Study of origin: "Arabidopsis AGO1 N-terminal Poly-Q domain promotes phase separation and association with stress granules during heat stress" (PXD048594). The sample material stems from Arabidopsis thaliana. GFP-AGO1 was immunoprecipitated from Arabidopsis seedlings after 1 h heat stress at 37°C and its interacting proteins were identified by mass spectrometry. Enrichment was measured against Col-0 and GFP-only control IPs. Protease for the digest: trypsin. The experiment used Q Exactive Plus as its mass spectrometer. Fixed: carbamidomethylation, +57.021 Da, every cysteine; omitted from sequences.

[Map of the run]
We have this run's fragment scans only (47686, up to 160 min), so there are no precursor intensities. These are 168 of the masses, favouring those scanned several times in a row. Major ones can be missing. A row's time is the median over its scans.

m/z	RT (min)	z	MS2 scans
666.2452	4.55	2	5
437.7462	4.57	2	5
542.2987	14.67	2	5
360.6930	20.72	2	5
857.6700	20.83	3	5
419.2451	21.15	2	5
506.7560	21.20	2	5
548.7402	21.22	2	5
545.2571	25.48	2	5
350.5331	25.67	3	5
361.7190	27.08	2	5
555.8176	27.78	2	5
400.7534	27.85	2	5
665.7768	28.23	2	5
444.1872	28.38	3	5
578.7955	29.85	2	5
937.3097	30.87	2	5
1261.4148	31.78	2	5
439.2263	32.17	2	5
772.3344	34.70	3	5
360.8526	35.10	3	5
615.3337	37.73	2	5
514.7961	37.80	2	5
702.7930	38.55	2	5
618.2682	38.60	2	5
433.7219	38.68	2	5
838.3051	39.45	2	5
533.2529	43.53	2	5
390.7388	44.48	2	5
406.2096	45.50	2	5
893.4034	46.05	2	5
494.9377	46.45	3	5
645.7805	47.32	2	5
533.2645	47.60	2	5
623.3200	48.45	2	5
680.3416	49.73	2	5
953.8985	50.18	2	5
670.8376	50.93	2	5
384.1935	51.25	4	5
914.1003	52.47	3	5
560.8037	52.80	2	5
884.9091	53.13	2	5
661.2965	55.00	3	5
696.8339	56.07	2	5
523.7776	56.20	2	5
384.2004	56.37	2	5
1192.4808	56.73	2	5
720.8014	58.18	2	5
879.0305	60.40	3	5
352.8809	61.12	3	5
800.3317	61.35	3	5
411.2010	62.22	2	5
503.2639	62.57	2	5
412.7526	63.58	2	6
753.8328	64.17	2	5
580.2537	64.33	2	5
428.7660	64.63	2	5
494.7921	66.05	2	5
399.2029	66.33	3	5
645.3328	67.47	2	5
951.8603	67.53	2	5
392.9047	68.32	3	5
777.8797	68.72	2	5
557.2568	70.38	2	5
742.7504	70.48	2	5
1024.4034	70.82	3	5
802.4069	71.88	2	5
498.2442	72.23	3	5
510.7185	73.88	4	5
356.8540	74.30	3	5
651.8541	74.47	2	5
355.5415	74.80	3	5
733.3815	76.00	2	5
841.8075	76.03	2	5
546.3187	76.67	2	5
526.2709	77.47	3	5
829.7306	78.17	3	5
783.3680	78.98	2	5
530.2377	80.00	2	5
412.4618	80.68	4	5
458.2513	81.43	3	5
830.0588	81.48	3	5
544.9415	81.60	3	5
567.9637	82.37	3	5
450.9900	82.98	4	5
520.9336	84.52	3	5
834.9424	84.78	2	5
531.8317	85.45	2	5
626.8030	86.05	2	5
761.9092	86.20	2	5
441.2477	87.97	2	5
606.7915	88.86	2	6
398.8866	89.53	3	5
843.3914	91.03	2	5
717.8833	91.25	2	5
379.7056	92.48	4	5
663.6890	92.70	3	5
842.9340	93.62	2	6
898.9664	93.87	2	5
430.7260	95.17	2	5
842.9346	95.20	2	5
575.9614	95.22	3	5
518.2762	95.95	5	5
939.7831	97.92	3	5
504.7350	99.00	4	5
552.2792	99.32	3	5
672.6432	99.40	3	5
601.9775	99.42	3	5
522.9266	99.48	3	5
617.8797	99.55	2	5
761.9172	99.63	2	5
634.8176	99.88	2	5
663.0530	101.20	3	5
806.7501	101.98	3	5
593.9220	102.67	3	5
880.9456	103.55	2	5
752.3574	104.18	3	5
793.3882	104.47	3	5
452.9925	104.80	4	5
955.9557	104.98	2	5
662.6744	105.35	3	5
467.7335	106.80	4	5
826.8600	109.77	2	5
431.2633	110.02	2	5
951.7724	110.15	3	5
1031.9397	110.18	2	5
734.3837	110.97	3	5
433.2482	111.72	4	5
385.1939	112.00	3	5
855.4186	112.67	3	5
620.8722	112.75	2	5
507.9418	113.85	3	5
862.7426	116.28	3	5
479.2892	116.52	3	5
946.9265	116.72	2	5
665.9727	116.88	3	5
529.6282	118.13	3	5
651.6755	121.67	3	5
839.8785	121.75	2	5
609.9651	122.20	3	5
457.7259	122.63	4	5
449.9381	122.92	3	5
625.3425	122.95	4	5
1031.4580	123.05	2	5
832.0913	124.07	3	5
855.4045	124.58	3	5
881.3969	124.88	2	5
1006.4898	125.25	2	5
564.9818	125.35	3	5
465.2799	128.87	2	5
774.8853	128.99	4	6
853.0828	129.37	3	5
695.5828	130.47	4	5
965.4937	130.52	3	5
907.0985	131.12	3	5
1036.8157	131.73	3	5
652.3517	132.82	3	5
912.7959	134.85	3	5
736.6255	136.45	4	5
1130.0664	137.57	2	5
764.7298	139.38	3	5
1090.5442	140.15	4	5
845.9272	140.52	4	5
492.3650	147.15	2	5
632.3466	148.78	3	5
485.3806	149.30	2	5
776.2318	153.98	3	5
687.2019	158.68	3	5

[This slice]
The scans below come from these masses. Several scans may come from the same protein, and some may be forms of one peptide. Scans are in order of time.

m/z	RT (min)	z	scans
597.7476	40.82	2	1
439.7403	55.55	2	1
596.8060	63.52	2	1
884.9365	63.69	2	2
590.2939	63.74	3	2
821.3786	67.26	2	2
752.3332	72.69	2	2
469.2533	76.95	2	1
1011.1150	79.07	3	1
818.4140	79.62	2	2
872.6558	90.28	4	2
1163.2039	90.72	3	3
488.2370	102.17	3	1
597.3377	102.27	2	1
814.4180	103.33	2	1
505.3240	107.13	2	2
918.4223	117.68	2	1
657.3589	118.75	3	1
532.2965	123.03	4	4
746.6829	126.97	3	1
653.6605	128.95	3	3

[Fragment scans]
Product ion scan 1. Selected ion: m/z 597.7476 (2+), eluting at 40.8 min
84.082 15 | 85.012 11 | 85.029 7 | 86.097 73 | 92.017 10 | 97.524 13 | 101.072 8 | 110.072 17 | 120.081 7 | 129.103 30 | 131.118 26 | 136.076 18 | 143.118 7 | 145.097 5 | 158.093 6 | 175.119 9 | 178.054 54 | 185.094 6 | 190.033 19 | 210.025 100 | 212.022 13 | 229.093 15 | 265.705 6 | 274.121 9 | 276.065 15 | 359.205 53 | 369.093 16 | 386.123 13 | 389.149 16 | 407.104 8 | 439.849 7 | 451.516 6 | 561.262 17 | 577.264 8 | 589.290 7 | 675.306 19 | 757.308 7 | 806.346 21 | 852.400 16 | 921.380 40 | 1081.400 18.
Peak annotations: 175.12 is y1 +R, 359.21 is y3 +PS, 561.26 is y5 +SD, 675.31 is y6 +N, 806.35 is y7 +M, 921.38 is y8 +D, 1081.40 is y9 +C, 274.12 is b2 +IC, 389.15 is b3 +D, 158.09 is y1-NH3, 407.10 is int(CDM), 86.10 is imm. L/I
Hits:
1) ICDMNSDPSR (prob. 0.99)

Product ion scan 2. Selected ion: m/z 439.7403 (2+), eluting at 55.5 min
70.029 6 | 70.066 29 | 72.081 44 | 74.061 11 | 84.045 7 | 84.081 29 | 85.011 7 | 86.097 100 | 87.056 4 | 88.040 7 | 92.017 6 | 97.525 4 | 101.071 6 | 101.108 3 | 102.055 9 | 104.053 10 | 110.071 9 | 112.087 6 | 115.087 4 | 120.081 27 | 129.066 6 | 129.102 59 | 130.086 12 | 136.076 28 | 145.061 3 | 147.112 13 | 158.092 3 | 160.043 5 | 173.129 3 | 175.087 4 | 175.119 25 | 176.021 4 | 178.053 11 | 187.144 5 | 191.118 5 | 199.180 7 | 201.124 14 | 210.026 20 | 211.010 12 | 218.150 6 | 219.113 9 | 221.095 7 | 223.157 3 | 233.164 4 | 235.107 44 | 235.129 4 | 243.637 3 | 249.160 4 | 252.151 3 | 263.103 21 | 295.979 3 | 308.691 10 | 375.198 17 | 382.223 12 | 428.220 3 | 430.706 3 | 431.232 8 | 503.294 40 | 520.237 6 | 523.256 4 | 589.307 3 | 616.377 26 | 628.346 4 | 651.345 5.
Peak annotations: 175.12 is y1 +R, 375.20 is y3 +AE, 503.29 is y4 +K, 252.15 is y4 2+, 616.38 is y5 +L, 308.69 is y5 2+, 382.22 is y6 2+ +F, 263.10 is b2 +DF, 158.09 is y1-NH3, 243.64 is b4-H2O 2+, 88.04 is a1, 235.11 is a2, 431.23 is precursor-NH3 2+, 84.05 is imm. E-H2O, 84.08 is imm. K-NH3, 86.10 is imm. L/I, 101.11 is imm. K, 102.06 is imm. E, 112.09 is imm. R-NH3, 120.08 is imm. F
Hits:
1) DFLKAER (prob. 0.98)

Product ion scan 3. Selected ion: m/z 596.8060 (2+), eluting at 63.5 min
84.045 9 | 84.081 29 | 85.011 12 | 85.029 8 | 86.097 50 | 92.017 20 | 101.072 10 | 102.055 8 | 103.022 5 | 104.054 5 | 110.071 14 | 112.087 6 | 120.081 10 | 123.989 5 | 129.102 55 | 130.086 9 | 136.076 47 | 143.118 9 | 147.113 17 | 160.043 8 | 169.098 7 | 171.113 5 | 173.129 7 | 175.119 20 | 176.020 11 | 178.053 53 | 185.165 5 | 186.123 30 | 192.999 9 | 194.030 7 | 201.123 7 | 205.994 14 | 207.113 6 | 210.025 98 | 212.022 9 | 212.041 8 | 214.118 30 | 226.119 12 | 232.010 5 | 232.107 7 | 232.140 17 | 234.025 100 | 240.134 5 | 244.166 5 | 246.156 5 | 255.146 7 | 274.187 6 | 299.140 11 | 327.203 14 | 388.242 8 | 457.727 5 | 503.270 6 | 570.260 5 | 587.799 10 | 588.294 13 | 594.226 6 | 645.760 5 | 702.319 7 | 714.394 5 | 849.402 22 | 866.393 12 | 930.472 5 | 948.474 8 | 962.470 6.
Peak annotations: 175.12 is y1 +R, 232.14 is y2 +G, 388.24 is y3 +R, 503.27 is y4 +D, 214.12 is b2 +NV, 327.20 is b3 +I, 702.32 is y6-NH3, 962.47 is y8-NH3, 186.12 is a2, 587.80 is precursor-H2O 2+, 588.29 is precursor-NH3 2+, 84.05 is imm. E-H2O, 86.10 is imm. L/I, 102.06 is imm. E, 112.09 is imm. R-NH3, 120.08 is imm. F
Hits:
1) NVIFSEDRGR (prob. 0.99)

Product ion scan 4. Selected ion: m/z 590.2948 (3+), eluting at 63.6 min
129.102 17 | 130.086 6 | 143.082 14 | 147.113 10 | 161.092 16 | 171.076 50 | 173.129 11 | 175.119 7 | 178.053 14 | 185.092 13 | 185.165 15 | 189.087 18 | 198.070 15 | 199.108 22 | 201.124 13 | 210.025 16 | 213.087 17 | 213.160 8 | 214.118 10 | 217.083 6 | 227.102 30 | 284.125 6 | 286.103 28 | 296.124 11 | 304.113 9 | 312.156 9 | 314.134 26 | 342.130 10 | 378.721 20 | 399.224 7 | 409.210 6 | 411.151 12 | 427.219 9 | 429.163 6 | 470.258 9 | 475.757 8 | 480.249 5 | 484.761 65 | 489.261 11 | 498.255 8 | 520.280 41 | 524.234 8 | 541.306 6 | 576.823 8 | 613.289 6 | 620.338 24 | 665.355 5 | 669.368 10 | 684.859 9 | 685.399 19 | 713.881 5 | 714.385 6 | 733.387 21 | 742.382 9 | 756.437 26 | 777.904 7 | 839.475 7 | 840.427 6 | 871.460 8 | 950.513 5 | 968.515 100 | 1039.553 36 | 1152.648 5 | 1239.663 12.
Peak annotations: 147.11 is y1 +K, 685.40 is y6, 756.44 is y7 +A, 378.72 is y7 2+, 871.46 is y8 +D, 968.52 is y9 +P, 484.76 is y9 2+, 1039.55 is y10 +A, 520.28 is y10 2+, 576.82 is y11 2+ +I, 1239.66 is y12 +S, 620.34 is y12 2+, 684.86 is y13 2+ +E, 733.39 is y14 2+ +P, 489.26 is y14 3+, 189.09 is b2 +ST, 304.11 is b3 +D, 129.10 is y1-H2O, 130.09 is y1-NH3, 950.51 is y9-H2O, 475.76 is y9-H2O 2+, 171.08 is b2-H2O, 286.10 is b3-H2O, 161.09 is a2, 173.13 is int(SI-CO), 185.09 is int(DP-CO), 199.11 is int(PT), 201.12 is int(SI), 213.09 is int(DP), 217.08 is int(TD), 227.10 is int(PE), 284.13 is int(APD), 296.12 is int(TDP-H2O), 314.13 is int(TDP), 342.13 is int(DPE), 427.22 is int(PESI), 429.16 is int(DPES), 498.26 is int(PESIA)
Hits:
1) STDPESIAPDAPRPTSK (prob. 0.99)

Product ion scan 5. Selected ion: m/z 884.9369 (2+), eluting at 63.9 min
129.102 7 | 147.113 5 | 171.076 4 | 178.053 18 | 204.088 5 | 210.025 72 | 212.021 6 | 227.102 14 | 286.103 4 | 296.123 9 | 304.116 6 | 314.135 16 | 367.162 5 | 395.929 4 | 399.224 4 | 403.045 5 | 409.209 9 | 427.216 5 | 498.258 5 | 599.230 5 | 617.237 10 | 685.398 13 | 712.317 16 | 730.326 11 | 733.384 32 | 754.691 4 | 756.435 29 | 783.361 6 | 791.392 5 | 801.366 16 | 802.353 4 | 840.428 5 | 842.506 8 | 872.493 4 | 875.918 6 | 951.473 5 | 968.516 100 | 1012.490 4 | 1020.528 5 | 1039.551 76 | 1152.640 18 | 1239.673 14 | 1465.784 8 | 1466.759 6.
Same neutral mass as scan 4, in a different charge state and at about the same time. Recurring here: scan 4's b3, y1, y6, y7, y9, y10, y12 and y14 2+.
Peak annotations: 147.11 is y1 +K, 685.40 is y6, 756.44 is y7 +A, 968.52 is y9 +PD, 1039.55 is y10 +A, 1152.64 is y11 +I, 1239.67 is y12 +S, 1465.78 is y14 +PE, 733.38 is y14 2+, 304.12 is b3 +STD, 617.24 is b6 +PES, 730.33 is b7 +I, 801.37 is b8 +A, 129.10 is y1-H2O, 171.08 is b2-H2O, 286.10 is b3-H2O, 599.23 is b6-H2O, 712.32 is b7-H2O, 783.36 is b8-H2O, 227.10 is int(PE), 296.12 is int(TDP-H2O), 314.14 is int(TDP), 427.22 is int(PESI), 498.26 is int(PESIA)
Hits:
1) STDPESIAPDAPRPTSK (prob. 0.99)

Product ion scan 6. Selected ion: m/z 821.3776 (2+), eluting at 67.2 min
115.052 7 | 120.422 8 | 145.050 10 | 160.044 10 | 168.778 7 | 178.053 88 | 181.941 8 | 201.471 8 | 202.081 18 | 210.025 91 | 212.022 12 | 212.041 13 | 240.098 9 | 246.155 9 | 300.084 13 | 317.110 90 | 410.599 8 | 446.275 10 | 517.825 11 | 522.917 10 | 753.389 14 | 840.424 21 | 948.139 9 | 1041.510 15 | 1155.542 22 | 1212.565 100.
Peak annotations: 246.16 is y2 +AR, 446.28 is y4 +SL, 753.39 is y7 +GSY, 840.42 is y8 +S, 1041.51 is y10 +NS, 1155.54 is y12 +GG, 1212.57 is y13 +G, 202.08 is b2 +SN, 317.11 is b3 +D, 300.08 is b3-NH3, 115.05 is int(GG)
Hits:
1) SNDIGGGNSSGSYSLAR (prob. 0.99)

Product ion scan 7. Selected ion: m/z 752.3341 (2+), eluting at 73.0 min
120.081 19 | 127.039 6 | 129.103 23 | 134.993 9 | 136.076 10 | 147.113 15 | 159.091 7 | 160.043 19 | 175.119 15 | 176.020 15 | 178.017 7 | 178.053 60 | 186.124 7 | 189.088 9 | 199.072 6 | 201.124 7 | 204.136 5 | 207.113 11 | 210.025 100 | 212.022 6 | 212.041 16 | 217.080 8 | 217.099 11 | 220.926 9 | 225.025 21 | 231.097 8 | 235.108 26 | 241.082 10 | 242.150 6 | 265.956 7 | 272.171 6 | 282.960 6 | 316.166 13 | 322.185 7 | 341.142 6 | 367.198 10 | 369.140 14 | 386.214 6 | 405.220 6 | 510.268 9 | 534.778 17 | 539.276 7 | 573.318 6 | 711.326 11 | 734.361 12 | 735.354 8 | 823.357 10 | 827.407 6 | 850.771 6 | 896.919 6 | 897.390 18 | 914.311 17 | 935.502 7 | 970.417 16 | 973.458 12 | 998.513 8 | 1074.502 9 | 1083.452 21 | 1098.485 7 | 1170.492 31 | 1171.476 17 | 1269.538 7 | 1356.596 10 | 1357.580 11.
Peak annotations: 147.11 is y1 +K, 204.14 is y2 +G, 367.20 is y3 +Y, 539.28 is y5 +AT, 711.33 is y7 +GD, 897.39 is y9 +GE, 1083.45 is y11 +GE, 1170.49 is y12 +S, 1269.54 is y13 +V, 1356.60 is y14 +S, 235.11 is b2 +FS, 1357.58 is b14, 129.10 is y1-H2O, 186.12 is y2-H2O, 823.36 is y8-NH3, 217.10 is b2-H2O, 316.17 is b3-H2O, 207.11 is a2, 120.08 is imm. F, 136.08 is imm. Y
Hits:
1) FSVSGEGEGDATYGK (prob. 0.99)

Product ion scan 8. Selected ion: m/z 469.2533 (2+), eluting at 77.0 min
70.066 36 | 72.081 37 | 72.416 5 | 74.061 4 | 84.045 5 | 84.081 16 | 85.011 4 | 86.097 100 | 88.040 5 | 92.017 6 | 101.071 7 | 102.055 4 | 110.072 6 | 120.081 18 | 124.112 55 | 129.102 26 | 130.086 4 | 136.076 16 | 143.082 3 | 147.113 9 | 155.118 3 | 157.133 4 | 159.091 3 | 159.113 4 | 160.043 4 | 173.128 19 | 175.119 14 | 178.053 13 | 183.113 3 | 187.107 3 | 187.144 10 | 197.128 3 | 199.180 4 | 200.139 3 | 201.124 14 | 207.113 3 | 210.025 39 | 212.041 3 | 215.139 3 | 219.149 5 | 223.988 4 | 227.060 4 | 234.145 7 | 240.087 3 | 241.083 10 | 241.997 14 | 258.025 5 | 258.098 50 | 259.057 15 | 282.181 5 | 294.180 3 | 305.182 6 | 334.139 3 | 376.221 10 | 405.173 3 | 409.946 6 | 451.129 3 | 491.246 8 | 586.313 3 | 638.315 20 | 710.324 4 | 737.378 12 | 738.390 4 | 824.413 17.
Peak annotations: 147.11 is y1 +K, 234.15 is y2 +S, 305.18 is y3 +A, 376.22 is y4 +A, 491.25 is y5 +D, 638.32 is y6 +F, 737.38 is y7 +V, 824.41 is y8 +S, 201.12 is b2 +LS, 129.10 is y1-H2O, 130.09 is y1-NH3, 183.11 is b2-H2O, 282.18 is b3-H2O, 173.13 is a2, 334.14 is int(FDA), 72.08 is imm. V, 84.08 is imm. K-NH3, 86.10 is imm. L/I, 88.04 is imm. D, 120.08 is imm. F
Hits:
1) LSVFDAASK (prob. 0.99)

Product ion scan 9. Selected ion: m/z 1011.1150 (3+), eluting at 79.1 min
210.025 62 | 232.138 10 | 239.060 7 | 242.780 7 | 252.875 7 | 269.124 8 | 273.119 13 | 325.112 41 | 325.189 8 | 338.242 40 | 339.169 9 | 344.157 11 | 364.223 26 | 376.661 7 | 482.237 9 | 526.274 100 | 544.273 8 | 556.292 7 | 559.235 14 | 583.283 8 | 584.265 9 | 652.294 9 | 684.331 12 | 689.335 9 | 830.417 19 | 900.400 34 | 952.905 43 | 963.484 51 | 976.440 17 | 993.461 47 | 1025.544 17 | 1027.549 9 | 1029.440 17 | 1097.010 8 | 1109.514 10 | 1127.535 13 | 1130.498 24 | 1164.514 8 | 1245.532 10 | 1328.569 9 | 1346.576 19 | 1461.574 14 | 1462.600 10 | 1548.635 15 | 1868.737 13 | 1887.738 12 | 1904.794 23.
Peak annotations: 232.14 is y2 +GR, 482.24 is y4 +SY, 583.28 is y5 +T, 684.33 is y6 +T, 900.40 is y8 +TD, 1029.44 is y9 +E, 1130.50 is y10 +T, 1245.53 is y11 +D, 1346.58 is y12 +T, 1548.64 is y14 +SD, 1904.79 is y18, 952.91 is y18 2+, 273.12 is b3 +SAN, 344.16 is b4 +A, 544.27 is b6 +TV, 1127.54 is b12, 1328.57 is y12-H2O, 1109.51 is b12-H2O, 269.12 is int(PNG), 325.19 is int(GVPA), 559.24 is int(PASTSD)
Hits:
1) SANATVESPNGVPASTSDTDTETDTTSYGR (prob. 0.99)

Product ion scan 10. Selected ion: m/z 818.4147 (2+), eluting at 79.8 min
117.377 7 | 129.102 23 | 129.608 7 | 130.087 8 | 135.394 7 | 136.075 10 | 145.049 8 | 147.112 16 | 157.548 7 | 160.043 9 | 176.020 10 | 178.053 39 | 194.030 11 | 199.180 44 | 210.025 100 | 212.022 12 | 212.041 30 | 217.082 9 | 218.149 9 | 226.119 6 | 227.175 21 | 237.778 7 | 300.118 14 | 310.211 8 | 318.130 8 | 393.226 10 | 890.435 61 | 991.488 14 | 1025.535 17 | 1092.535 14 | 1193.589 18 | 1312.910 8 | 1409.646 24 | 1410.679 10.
Peak annotations: 147.11 is y1 +K, 218.15 is y2 +A, 890.44 is y8, 991.49 is y9 +T, 1092.54 is y10 +T, 1193.59 is y11 +T, 1409.65 is y13 +SE, 227.18 is b2 +IL, 129.10 is y1-H2O, 130.09 is y1-NH3, 199.18 is a2, 300.12 is int(SET-H2O), 318.13 is int(SET)
Hits:
1) ILSETTTPNEFNAAK (prob. 0.99)

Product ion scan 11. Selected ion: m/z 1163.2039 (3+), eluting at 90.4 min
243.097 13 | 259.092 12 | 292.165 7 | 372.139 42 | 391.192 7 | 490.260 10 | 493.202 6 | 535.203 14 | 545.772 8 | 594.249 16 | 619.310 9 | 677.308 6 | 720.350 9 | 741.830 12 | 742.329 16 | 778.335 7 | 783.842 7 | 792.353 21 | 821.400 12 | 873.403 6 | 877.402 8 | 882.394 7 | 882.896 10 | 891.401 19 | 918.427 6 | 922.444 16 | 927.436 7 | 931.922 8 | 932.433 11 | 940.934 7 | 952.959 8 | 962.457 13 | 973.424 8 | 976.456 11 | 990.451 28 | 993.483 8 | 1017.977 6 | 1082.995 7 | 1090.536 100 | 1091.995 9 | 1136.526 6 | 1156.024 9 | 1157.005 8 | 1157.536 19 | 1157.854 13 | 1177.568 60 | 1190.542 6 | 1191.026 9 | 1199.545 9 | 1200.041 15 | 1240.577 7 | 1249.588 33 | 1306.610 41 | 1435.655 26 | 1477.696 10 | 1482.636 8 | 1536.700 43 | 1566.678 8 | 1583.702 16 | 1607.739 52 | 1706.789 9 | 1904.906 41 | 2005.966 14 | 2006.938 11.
Peak annotations: 391.19 is y3 +TDR, 490.26 is y4 +V, 619.31 is y5 +E, 720.35 is y6 +T, 821.40 is y7 +T, 922.44 is y8 +T, 993.48 is y9 +A, 1090.54 is y10 +P, 545.77 is y10 2+, 1177.57 is y11 +S, 1306.61 is y12 +E, 1435.66 is y13 +E, 1536.70 is y14 +T, 1607.74 is y15 +A, 1706.79 is y16 +V, 1904.91 is y18 +PT, 952.96 is y18 2+, 2005.97 is y19 +T, 1136.53 is y21 2+ +HE, 1249.59 is y23 2+ +PE, 243.10 is b2 +[Acetyl]-AE, 372.14 is b3 +E, 535.20 is b4 +Y, 990.45 is b8, 677.31 is b11 2+ +PEH, 1482.64 is b12 +E, 741.83 is b12 2+, 1583.70 is b13 +T, 792.35 is b13 2+, 940.93 is b16 2+ +PTV, 976.46 is b17 2+ +A, 1156.02 is b20 2+ +TEE, 1199.55 is b21 2+ +S, 1240.58 is y23-H2O 2+, 973.42 is b8-NH3, 1566.68 is b13-NH3, 783.84 is b13-NH3 2+, 882.39 is b15-H2O 2+, 882.90 is b15-NH3 2+, 931.92 is b16-H2O 2+, 932.43 is b16-NH3 2+, 1017.98 is b18-H2O 2+, 1083.00 is b19-NH3 2+, 1190.54 is b21-H2O 2+, 1191.03 is b21-NH3 2+, 962.46 is a8, 1157.54 is precursor-NH3 3+, 259.09 is int(EE), 292.17 is int(YK), 493.20 is int(PEHE), 594.25 is int(PEHET), 742.33 is b12 2+ isotope, 1200.04 is b21 2+ isotope
Hits:
1) [Acetyl]-AEEYKNNVPEHETPTVATEESPATTTEVTDR (prob. 0.99)

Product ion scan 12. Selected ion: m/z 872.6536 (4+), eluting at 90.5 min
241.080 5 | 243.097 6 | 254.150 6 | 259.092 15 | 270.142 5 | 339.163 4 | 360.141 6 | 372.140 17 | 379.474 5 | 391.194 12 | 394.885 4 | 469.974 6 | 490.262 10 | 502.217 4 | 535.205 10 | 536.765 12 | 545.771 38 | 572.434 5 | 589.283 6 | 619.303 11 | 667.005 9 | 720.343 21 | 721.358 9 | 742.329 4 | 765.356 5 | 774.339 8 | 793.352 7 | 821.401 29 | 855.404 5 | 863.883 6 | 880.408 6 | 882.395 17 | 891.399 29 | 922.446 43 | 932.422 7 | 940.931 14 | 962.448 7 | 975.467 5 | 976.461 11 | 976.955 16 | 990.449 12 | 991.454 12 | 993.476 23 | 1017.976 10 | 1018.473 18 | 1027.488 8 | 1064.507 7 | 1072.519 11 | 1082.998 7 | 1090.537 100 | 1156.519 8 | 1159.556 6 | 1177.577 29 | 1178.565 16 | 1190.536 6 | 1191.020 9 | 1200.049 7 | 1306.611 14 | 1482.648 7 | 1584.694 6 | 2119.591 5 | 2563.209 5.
The same neutral mass as scan 11, in a different charge state and at about the same time. Shared peaks include that scan's y6, y7, y8, y9, y10, y10 2+, y11 and y12.
Peak annotations: 391.19 is y3 +TDR, 490.26 is y4 +V, 619.30 is y5 +E, 720.34 is y6 +T, 821.40 is y7 +T, 922.45 is y8 +T, 993.48 is y9 +A, 1090.54 is y10 +P, 545.77 is y10 2+, 1177.58 is y11 +S, 589.28 is y11 2+, 1306.61 is y12 +E, 243.10 is b2 +[Acetyl]-AE, 372.14 is b3 +E, 535.21 is b4 +Y, 990.45 is b8, 1482.65 is b12, 940.93 is b16 2+, 976.46 is b17 2+ +A, 975.47 is y9-H2O, 1072.52 is y10-H2O, 536.77 is y10-H2O 2+, 1159.56 is y11-H2O, 882.40 is b15-H2O 2+, 932.42 is b16-NH3 2+, 1017.98 is b18-H2O 2+, 1018.47 is b18-NH3 2+, 1083.00 is b19-NH3 2+, 1190.54 is b21-H2O 2+, 1191.02 is b21-NH3 2+, 241.08 is int(EE-H2O), 259.09 is int(EE), 270.14 is int(PAT), 360.14 is int(TEE), 976.96 is b17 2+ isotope, 991.45 is b8 isotope
Hits:
1) [Acetyl]-AEEYKNNVPEHETPTVATEESPATTTEVTDR (prob. 0.99)

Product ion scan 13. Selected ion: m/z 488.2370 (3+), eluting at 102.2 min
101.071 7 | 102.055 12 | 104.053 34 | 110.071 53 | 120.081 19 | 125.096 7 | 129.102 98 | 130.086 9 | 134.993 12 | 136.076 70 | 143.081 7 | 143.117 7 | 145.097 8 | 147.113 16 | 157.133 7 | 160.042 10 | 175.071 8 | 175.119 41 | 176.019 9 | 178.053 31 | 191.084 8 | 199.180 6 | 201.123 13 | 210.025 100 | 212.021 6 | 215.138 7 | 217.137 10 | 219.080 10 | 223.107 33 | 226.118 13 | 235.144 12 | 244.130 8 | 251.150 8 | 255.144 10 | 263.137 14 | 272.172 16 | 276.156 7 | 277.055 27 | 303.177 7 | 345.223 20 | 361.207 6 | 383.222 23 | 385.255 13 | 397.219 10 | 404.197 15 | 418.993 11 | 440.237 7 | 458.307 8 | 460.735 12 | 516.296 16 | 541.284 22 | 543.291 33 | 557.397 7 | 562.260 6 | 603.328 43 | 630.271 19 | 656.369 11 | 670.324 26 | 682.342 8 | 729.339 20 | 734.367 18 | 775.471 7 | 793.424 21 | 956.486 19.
Peak annotations: 175.12 is y1 +R, 272.17 is y2 +P, 385.26 is y3 +L, 516.30 is y4 +M, 603.33 is y5 +S, 734.37 is y6 +M, 630.27 is b5, 729.34 is b6 +V, 255.14 is y2-NH3, 120.08 is b2-H2O 2+, 101.07 is imm. Q, 102.06 is imm. E, 104.05 is imm. M
Hits:
1) KQDEEVMSMLPR (prob. 0.98)
Probable co-eluting peptide: VYDKYGDYIGIR [z=3] - 263.14 is b2, 345.22 is y3, 458.31 is y4, 793.42 is y7, 956.49 is y8

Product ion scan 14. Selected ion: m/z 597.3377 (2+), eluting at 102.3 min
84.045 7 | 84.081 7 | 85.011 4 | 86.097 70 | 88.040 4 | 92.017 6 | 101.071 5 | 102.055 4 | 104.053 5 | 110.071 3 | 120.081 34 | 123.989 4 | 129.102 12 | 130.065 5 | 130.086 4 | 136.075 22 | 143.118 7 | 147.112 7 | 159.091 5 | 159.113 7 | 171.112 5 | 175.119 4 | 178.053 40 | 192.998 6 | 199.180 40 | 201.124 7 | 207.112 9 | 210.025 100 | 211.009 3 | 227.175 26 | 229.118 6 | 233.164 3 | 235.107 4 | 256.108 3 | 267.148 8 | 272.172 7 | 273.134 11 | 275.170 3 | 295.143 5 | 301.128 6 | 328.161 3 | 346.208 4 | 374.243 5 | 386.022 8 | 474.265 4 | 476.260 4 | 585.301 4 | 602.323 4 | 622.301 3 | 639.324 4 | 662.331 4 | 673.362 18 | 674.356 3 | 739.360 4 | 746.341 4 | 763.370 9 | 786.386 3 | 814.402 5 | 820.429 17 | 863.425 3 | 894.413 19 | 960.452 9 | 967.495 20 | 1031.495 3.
Peak annotations: 147.11 is y1 +K, 275.17 is y2 +Q, 346.21 is y3 +A, 474.27 is y4 +Q, 602.32 is y5 +Q, 673.36 is y6 +A, 820.43 is y7 +F, 967.50 is y8 +F, 227.18 is b2 +LL, 374.24 is b3 +F, 129.10 is y1-H2O, 130.09 is y1-NH3, 585.30 is y5-NH3, 199.18 is a2, 328.16 is int(AQQ), 84.05 is imm. Q-NH3, 84.08 is imm. K-NH3, 86.10 is imm. L/I, 101.07 is imm. Q, 120.08 is imm. F
Hits:
1) LLFFAQQAQK (prob. 0.99)

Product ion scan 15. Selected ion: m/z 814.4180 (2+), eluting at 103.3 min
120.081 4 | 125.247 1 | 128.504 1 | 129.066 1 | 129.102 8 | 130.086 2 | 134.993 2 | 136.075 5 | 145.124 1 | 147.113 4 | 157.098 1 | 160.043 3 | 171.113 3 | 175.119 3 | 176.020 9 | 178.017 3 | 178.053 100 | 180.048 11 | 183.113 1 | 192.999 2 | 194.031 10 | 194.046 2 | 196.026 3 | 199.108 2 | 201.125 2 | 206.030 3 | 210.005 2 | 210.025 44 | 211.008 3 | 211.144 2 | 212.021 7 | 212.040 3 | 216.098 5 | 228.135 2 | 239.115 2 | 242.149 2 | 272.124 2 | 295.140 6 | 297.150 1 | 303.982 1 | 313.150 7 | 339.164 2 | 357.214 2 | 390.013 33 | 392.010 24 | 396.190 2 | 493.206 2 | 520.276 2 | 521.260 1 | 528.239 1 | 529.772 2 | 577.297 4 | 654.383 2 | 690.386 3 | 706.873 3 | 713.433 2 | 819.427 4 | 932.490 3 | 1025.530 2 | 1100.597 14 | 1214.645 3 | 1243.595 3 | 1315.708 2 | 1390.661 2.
Peak annotations: 147.11 is y1 +K, 520.28 is y4 +PEF, 577.30 is y5 +G, 690.39 is y6 +L, 819.43 is y7 +E, 1100.60 is y10 +PAI, 1214.65 is y11 +N, 706.87 is y13 2+ +PT, 216.10 is b2 +TN, 313.15 is b3 +P, 528.24 is b5 +TN, 129.10 is y1-H2O, 130.09 is y1-NH3, 295.14 is b3-H2O, 396.19 is b4-H2O, 120.08 is imm. F
Hits:
1) TNPTNPAIELGPEFK (prob. 0.99)

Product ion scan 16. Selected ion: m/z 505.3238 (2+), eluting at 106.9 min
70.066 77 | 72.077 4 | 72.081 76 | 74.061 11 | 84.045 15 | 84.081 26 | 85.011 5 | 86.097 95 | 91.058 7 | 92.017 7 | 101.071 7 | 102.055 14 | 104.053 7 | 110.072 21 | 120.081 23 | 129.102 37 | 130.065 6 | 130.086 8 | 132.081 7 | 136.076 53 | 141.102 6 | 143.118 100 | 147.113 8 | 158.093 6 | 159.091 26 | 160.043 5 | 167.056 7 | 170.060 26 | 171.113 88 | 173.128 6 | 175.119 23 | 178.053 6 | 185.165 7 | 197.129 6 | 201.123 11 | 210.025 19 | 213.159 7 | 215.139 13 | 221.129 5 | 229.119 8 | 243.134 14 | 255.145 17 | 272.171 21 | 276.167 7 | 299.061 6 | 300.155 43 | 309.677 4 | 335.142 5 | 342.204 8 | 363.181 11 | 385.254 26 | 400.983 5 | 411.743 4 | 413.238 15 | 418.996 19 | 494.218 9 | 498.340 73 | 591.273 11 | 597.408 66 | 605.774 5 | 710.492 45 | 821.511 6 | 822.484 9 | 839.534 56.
Peak annotations: 175.12 is y1 +R, 272.17 is y2 +P, 385.25 is y3 +L, 498.34 is y4 +I, 597.41 is y5 +V, 710.49 is y6 +L, 839.53 is y7 +E, 171.11 is b2 +AV, 300.16 is b3 +E, 413.24 is b4 +L, 158.09 is y1-NH3, 255.15 is y2-NH3, 143.12 is a2, 185.17 is int(LV-CO), 201.12 is int(VE-CO), 213.16 is int(LV), 215.14 is int(EL-CO), 229.12 is int(VE), 243.13 is int(EL), 342.20 is int(VEL), 70.07 is imm. P, 72.08 is imm. V, 84.05 is imm. E-H2O, 86.10 is imm. L/I, 102.06 is imm. E
Hits:
1) AVELVILPR (prob. 0.99)

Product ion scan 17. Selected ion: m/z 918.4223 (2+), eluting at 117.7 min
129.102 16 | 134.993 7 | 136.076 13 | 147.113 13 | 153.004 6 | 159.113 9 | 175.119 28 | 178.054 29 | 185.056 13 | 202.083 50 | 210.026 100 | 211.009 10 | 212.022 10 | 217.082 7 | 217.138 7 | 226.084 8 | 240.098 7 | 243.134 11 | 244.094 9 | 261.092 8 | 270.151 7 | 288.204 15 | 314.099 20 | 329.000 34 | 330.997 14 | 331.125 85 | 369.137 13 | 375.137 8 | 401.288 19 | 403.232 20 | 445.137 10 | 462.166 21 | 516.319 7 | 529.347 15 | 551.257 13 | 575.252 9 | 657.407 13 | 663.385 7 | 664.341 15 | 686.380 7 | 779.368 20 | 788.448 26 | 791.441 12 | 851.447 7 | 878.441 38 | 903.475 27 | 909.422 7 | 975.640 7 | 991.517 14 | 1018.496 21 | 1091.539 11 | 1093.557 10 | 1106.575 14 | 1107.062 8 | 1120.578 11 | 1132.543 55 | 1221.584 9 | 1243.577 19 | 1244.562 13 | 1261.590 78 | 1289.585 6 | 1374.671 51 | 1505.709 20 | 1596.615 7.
Peak annotations: 175.12 is y1 +R, 288.20 is y2 +L, 401.29 is y3 +L, 529.35 is y4 +Q, 657.41 is y5 +Q, 788.45 is y6 +M, 903.48 is y7 +D, 1018.50 is y8 +D, 1132.54 is y9 +N, 1261.59 is y10 +E, 1374.67 is y11 +L, 1505.71 is y12 +M, 202.08 is b2 +SN, 331.13 is b3 +E, 462.17 is b4 +M, 575.25 is b5 +L, 1243.58 is y10-H2O, 1244.56 is y10-NH3, 185.06 is b2-NH3, 314.10 is b3-NH3, 445.14 is b4-NH3, 909.42 is precursor-H2O 2+, 226.08 is int(NE-H2O), 243.13 is int(LE), 244.09 is int(NE), 261.09 is int(EM), 375.14 is int(NEM)
Hits:
1) SNEMLENDDMQQLLR (prob. 0.90)

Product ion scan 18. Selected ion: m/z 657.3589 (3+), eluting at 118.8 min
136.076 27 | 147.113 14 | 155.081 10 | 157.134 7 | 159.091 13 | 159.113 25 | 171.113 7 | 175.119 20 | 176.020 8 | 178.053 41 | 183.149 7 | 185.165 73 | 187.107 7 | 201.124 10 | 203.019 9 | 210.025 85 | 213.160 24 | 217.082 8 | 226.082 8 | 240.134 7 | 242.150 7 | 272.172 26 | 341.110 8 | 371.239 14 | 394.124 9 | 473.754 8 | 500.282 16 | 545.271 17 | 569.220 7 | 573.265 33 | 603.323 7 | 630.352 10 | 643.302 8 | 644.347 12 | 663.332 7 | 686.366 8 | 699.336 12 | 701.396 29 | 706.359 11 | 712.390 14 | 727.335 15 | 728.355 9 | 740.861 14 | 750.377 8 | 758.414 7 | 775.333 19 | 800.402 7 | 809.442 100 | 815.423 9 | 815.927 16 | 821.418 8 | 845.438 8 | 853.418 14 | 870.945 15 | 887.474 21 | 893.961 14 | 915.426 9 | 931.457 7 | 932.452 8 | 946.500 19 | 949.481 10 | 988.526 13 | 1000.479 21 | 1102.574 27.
Peak annotations: 147.11 is y1 +K, 712.39 is y6, 809.44 is y7 +P, 946.50 is y8 +H, 473.75 is y8 2+, 644.35 is y11 2+ +DLL, 758.41 is y13 2+ +DI, 815.42 is y14 2+ +N, 213.16 is b2 +VL, 870.95 is y15-NH3 2+, 185.17 is a2, 663.33 is int(PPPELE), 815.93 is y14 2+ isotope
Hits:
1) VLQNDIDLLHPPPELEK (prob. 0.99)

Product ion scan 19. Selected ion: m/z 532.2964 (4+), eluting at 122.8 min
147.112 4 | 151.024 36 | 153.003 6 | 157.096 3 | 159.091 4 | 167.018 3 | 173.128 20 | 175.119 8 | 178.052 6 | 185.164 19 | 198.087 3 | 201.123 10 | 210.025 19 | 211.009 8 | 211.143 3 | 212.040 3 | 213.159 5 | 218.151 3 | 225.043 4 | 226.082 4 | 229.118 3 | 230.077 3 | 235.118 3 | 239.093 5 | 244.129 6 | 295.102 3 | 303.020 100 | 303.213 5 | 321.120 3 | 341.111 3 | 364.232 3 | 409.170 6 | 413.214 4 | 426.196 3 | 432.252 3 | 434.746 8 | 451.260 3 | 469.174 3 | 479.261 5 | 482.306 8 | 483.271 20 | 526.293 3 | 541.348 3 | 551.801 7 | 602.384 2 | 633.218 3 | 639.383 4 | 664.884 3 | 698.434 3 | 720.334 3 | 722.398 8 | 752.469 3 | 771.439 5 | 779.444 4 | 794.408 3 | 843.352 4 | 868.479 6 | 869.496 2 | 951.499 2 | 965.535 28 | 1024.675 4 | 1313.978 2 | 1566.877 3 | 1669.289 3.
Relative to scan 18, the neutral mass is about 156.10 Da heavier. Recurring here: that scan's b2. Shifted by that mass, divided by the ion's charge: that scan's y1 to 303.21 (y2 here), y6 to 868.48 (y7 here), y7 to 965.54 (y8 here), y8 2+ to 551.80 (y9 2+ here), y11 2+ to 722.40 (y12 2+ here).
Peak annotations: 175.12 is y1 +R, 303.21 is y2 +K, 432.25 is y3 +E, 771.44 is y6 +PEL, 868.48 is y7 +P, 434.75 is y7 2+, 965.54 is y8 +P, 483.27 is y8 2+, 551.80 is y9 2+ +H, 664.88 is y11 2+ +LL, 722.40 is y12 2+ +D, 213.16 is b2 +VL, 185.16 is a2, 364.23 is int(LLH), 479.26 is int(DLLH)
Hits:
1) VLQNDIDLLHPPPELEKR (prob. 0.99)

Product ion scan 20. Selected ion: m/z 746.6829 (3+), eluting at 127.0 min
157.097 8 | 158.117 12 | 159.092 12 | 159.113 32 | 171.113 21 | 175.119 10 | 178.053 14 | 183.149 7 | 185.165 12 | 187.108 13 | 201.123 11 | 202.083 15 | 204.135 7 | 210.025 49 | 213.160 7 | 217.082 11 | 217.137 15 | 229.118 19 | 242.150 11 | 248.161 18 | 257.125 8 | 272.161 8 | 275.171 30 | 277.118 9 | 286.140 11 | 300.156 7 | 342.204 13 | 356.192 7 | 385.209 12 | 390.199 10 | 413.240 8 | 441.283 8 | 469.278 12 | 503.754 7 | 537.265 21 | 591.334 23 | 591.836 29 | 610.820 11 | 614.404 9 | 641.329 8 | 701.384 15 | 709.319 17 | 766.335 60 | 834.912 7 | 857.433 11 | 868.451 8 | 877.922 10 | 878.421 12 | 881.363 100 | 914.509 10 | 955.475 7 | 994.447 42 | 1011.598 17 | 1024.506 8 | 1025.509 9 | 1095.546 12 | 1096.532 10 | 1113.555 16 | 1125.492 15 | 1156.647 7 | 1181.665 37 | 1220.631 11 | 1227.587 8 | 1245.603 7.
Peak annotations: 275.17 is y3 +GAK, 390.20 is y4 +D, 537.27 is y5 +F, 709.32 is y7 +GD, 766.34 is y8 +G, 881.36 is y9 +D, 994.45 is y10 +I, 1125.49 is y11 +M, 171.11 is b2 +GL, 242.15 is b3 +A, 356.19 is b5 +GG, 469.28 is b6 +L, 641.33 is b8 +N[Deamidated]G, 868.45 is b10 +LN, 955.48 is b11 +S, 1113.56 is b13 +SA, 201.12 is y2-NH3, 1024.51 is b12-H2O, 1095.55 is b13-H2O, 1096.53 is b13-NH3, 441.28 is a6, 202.08 is int(NS), 229.12 is int(LN[Deamidated]), 286.14 is int(GLN[Deamidated]), 1025.51 is b12-H2O isotope
Hits:
1) GLAGGLN[Deamidated]GLNSSAMIDGGDFDGAK (prob. 0.95)

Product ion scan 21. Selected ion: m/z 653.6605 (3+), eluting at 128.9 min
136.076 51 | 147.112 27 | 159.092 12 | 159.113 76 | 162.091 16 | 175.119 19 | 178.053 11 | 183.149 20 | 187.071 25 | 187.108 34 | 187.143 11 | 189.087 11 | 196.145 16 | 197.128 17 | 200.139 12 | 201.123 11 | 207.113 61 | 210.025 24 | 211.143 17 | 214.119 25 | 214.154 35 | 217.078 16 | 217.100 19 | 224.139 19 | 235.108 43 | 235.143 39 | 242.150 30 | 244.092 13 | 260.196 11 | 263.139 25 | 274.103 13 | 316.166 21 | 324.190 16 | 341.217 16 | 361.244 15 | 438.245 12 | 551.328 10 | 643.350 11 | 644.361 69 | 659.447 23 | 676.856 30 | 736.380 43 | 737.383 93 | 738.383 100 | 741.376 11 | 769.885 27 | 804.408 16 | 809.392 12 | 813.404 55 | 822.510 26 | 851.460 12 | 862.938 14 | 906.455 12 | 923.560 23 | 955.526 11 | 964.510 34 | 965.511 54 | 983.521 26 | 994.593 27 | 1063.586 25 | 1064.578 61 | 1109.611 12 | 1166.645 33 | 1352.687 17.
Compared with scan 7, this peptide measures about 455.31 Da heavier. Shared peaks include scan 7's b2 and y1. Shifted by that mass: scan 7's y2 to 659.45 (y6 here), y3 to 822.51 (y7 here), y5 to 994.59 (y9 here), y7 to 1166.65 (y11 here).
Peak annotations: 147.11 is y1 +K, 260.20 is y2 +L, 361.24 is y3 +T, 659.45 is y6 +GKL, 822.51 is y7 +Y, 923.56 is y8 +T, 994.59 is y9 +A, 1109.61 is y10 +D, 1166.65 is y11 +G, 676.86 is y13 2+ +GE, 741.38 is y14 2+ +E, 769.89 is y15 2+ +G, 813.40 is y16 2+ +S, 862.94 is y17 2+ +V, 906.46 is y18 2+ +S, 235.11 is b2 +FS, 804.41 is y16-H2O 2+, 217.10 is b2-H2O, 316.17 is b3-H2O, 207.11 is a2, 244.09 is int(GEG), 274.10 is int(SGE), 136.08 is imm. Y
Hits:
1) FSVSGEGEGDATYGKLTLK (prob. 0.99)

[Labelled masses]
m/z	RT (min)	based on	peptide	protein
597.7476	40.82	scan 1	ICDMNSDPSR	PP2AB1
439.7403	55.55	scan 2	DFLKAER	PORB (or a close relative)
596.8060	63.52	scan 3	NVIFSEDRGR	CHLD
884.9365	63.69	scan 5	STDPESIAPDAPRPTSK	CHLD
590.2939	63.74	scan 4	STDPESIAPDAPRPTSK	CHLD
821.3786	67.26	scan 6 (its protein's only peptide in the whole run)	SNDIGGGNSSGSYSLAR	BHLH128 (rests on one peptide)
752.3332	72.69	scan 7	FSVSGEGEGDATYGK	GFP
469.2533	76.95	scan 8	LSVFDAASK	ACO2
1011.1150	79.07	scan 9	SANATVESPNGVPASTSDTDTETDTTSYGR	CHLD
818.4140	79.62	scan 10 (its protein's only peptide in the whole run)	ILSETTTPNEFNAAK	GULLO2 (rests on one peptide)
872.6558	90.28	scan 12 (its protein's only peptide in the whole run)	[Acetyl]-AEEYKNNVPEHETPTVATEESPATTTEVTDR	COR47 (rests on one peptide)
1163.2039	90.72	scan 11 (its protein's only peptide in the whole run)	[Acetyl]-AEEYKNNVPEHETPTVATEESPATTTEVTDR	COR47 (rests on one peptide)
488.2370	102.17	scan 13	KQDEEVMSMLPR	HCF173
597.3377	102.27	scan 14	LLFFAQQAQK	CHLD
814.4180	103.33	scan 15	TNPTNPAIELGPEFK	UGP1
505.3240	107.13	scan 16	AVELVILPR	CHLD
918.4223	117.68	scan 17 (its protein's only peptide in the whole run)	SNEMLENDDMQQLLR	CBP60C (rests on one peptide)
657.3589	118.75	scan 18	VLQNDIDLLHPPPELEK	RPS27D
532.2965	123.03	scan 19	VLQNDIDLLHPPPELEKR	RPS27D
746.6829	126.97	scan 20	GLAGGLN[Deamidated]GLNSSAMIDGGDFDGAK	PORB
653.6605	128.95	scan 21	FSVSGEGEGDATYGKLTLK	GFP

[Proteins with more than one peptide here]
- Scans 2 and 20: 2 peptides of Protochlorophyllide reductase B, chloroplastic (PORB, P21218). These scans cover residues 122-128 and 251-274 of its 401 residues. 1 of the peptides could also come from a close relative.
- Scans 3, 4, 5, 9, 14 and 16: 5 peptides of Magnesium-chelatase subunit ChlD, chloroplastic (CHLD, Q9SJE1). These scans cover residues 51-80, 389-397, 470-479, 489-498 and 673-689 of its 760 residues.
- Scans 7 and 21: 2 peptides of Green fluorescent protein (GFP, P42212, Aequorea victoria). These scans cover residues 27-45 of its 238 residues.
- Scans 18 and 19: 2 peptides of Small ribosomal subunit protein eS27w (RPS27D, Q8L953). These scans cover residues 2-19 of its 84 residues.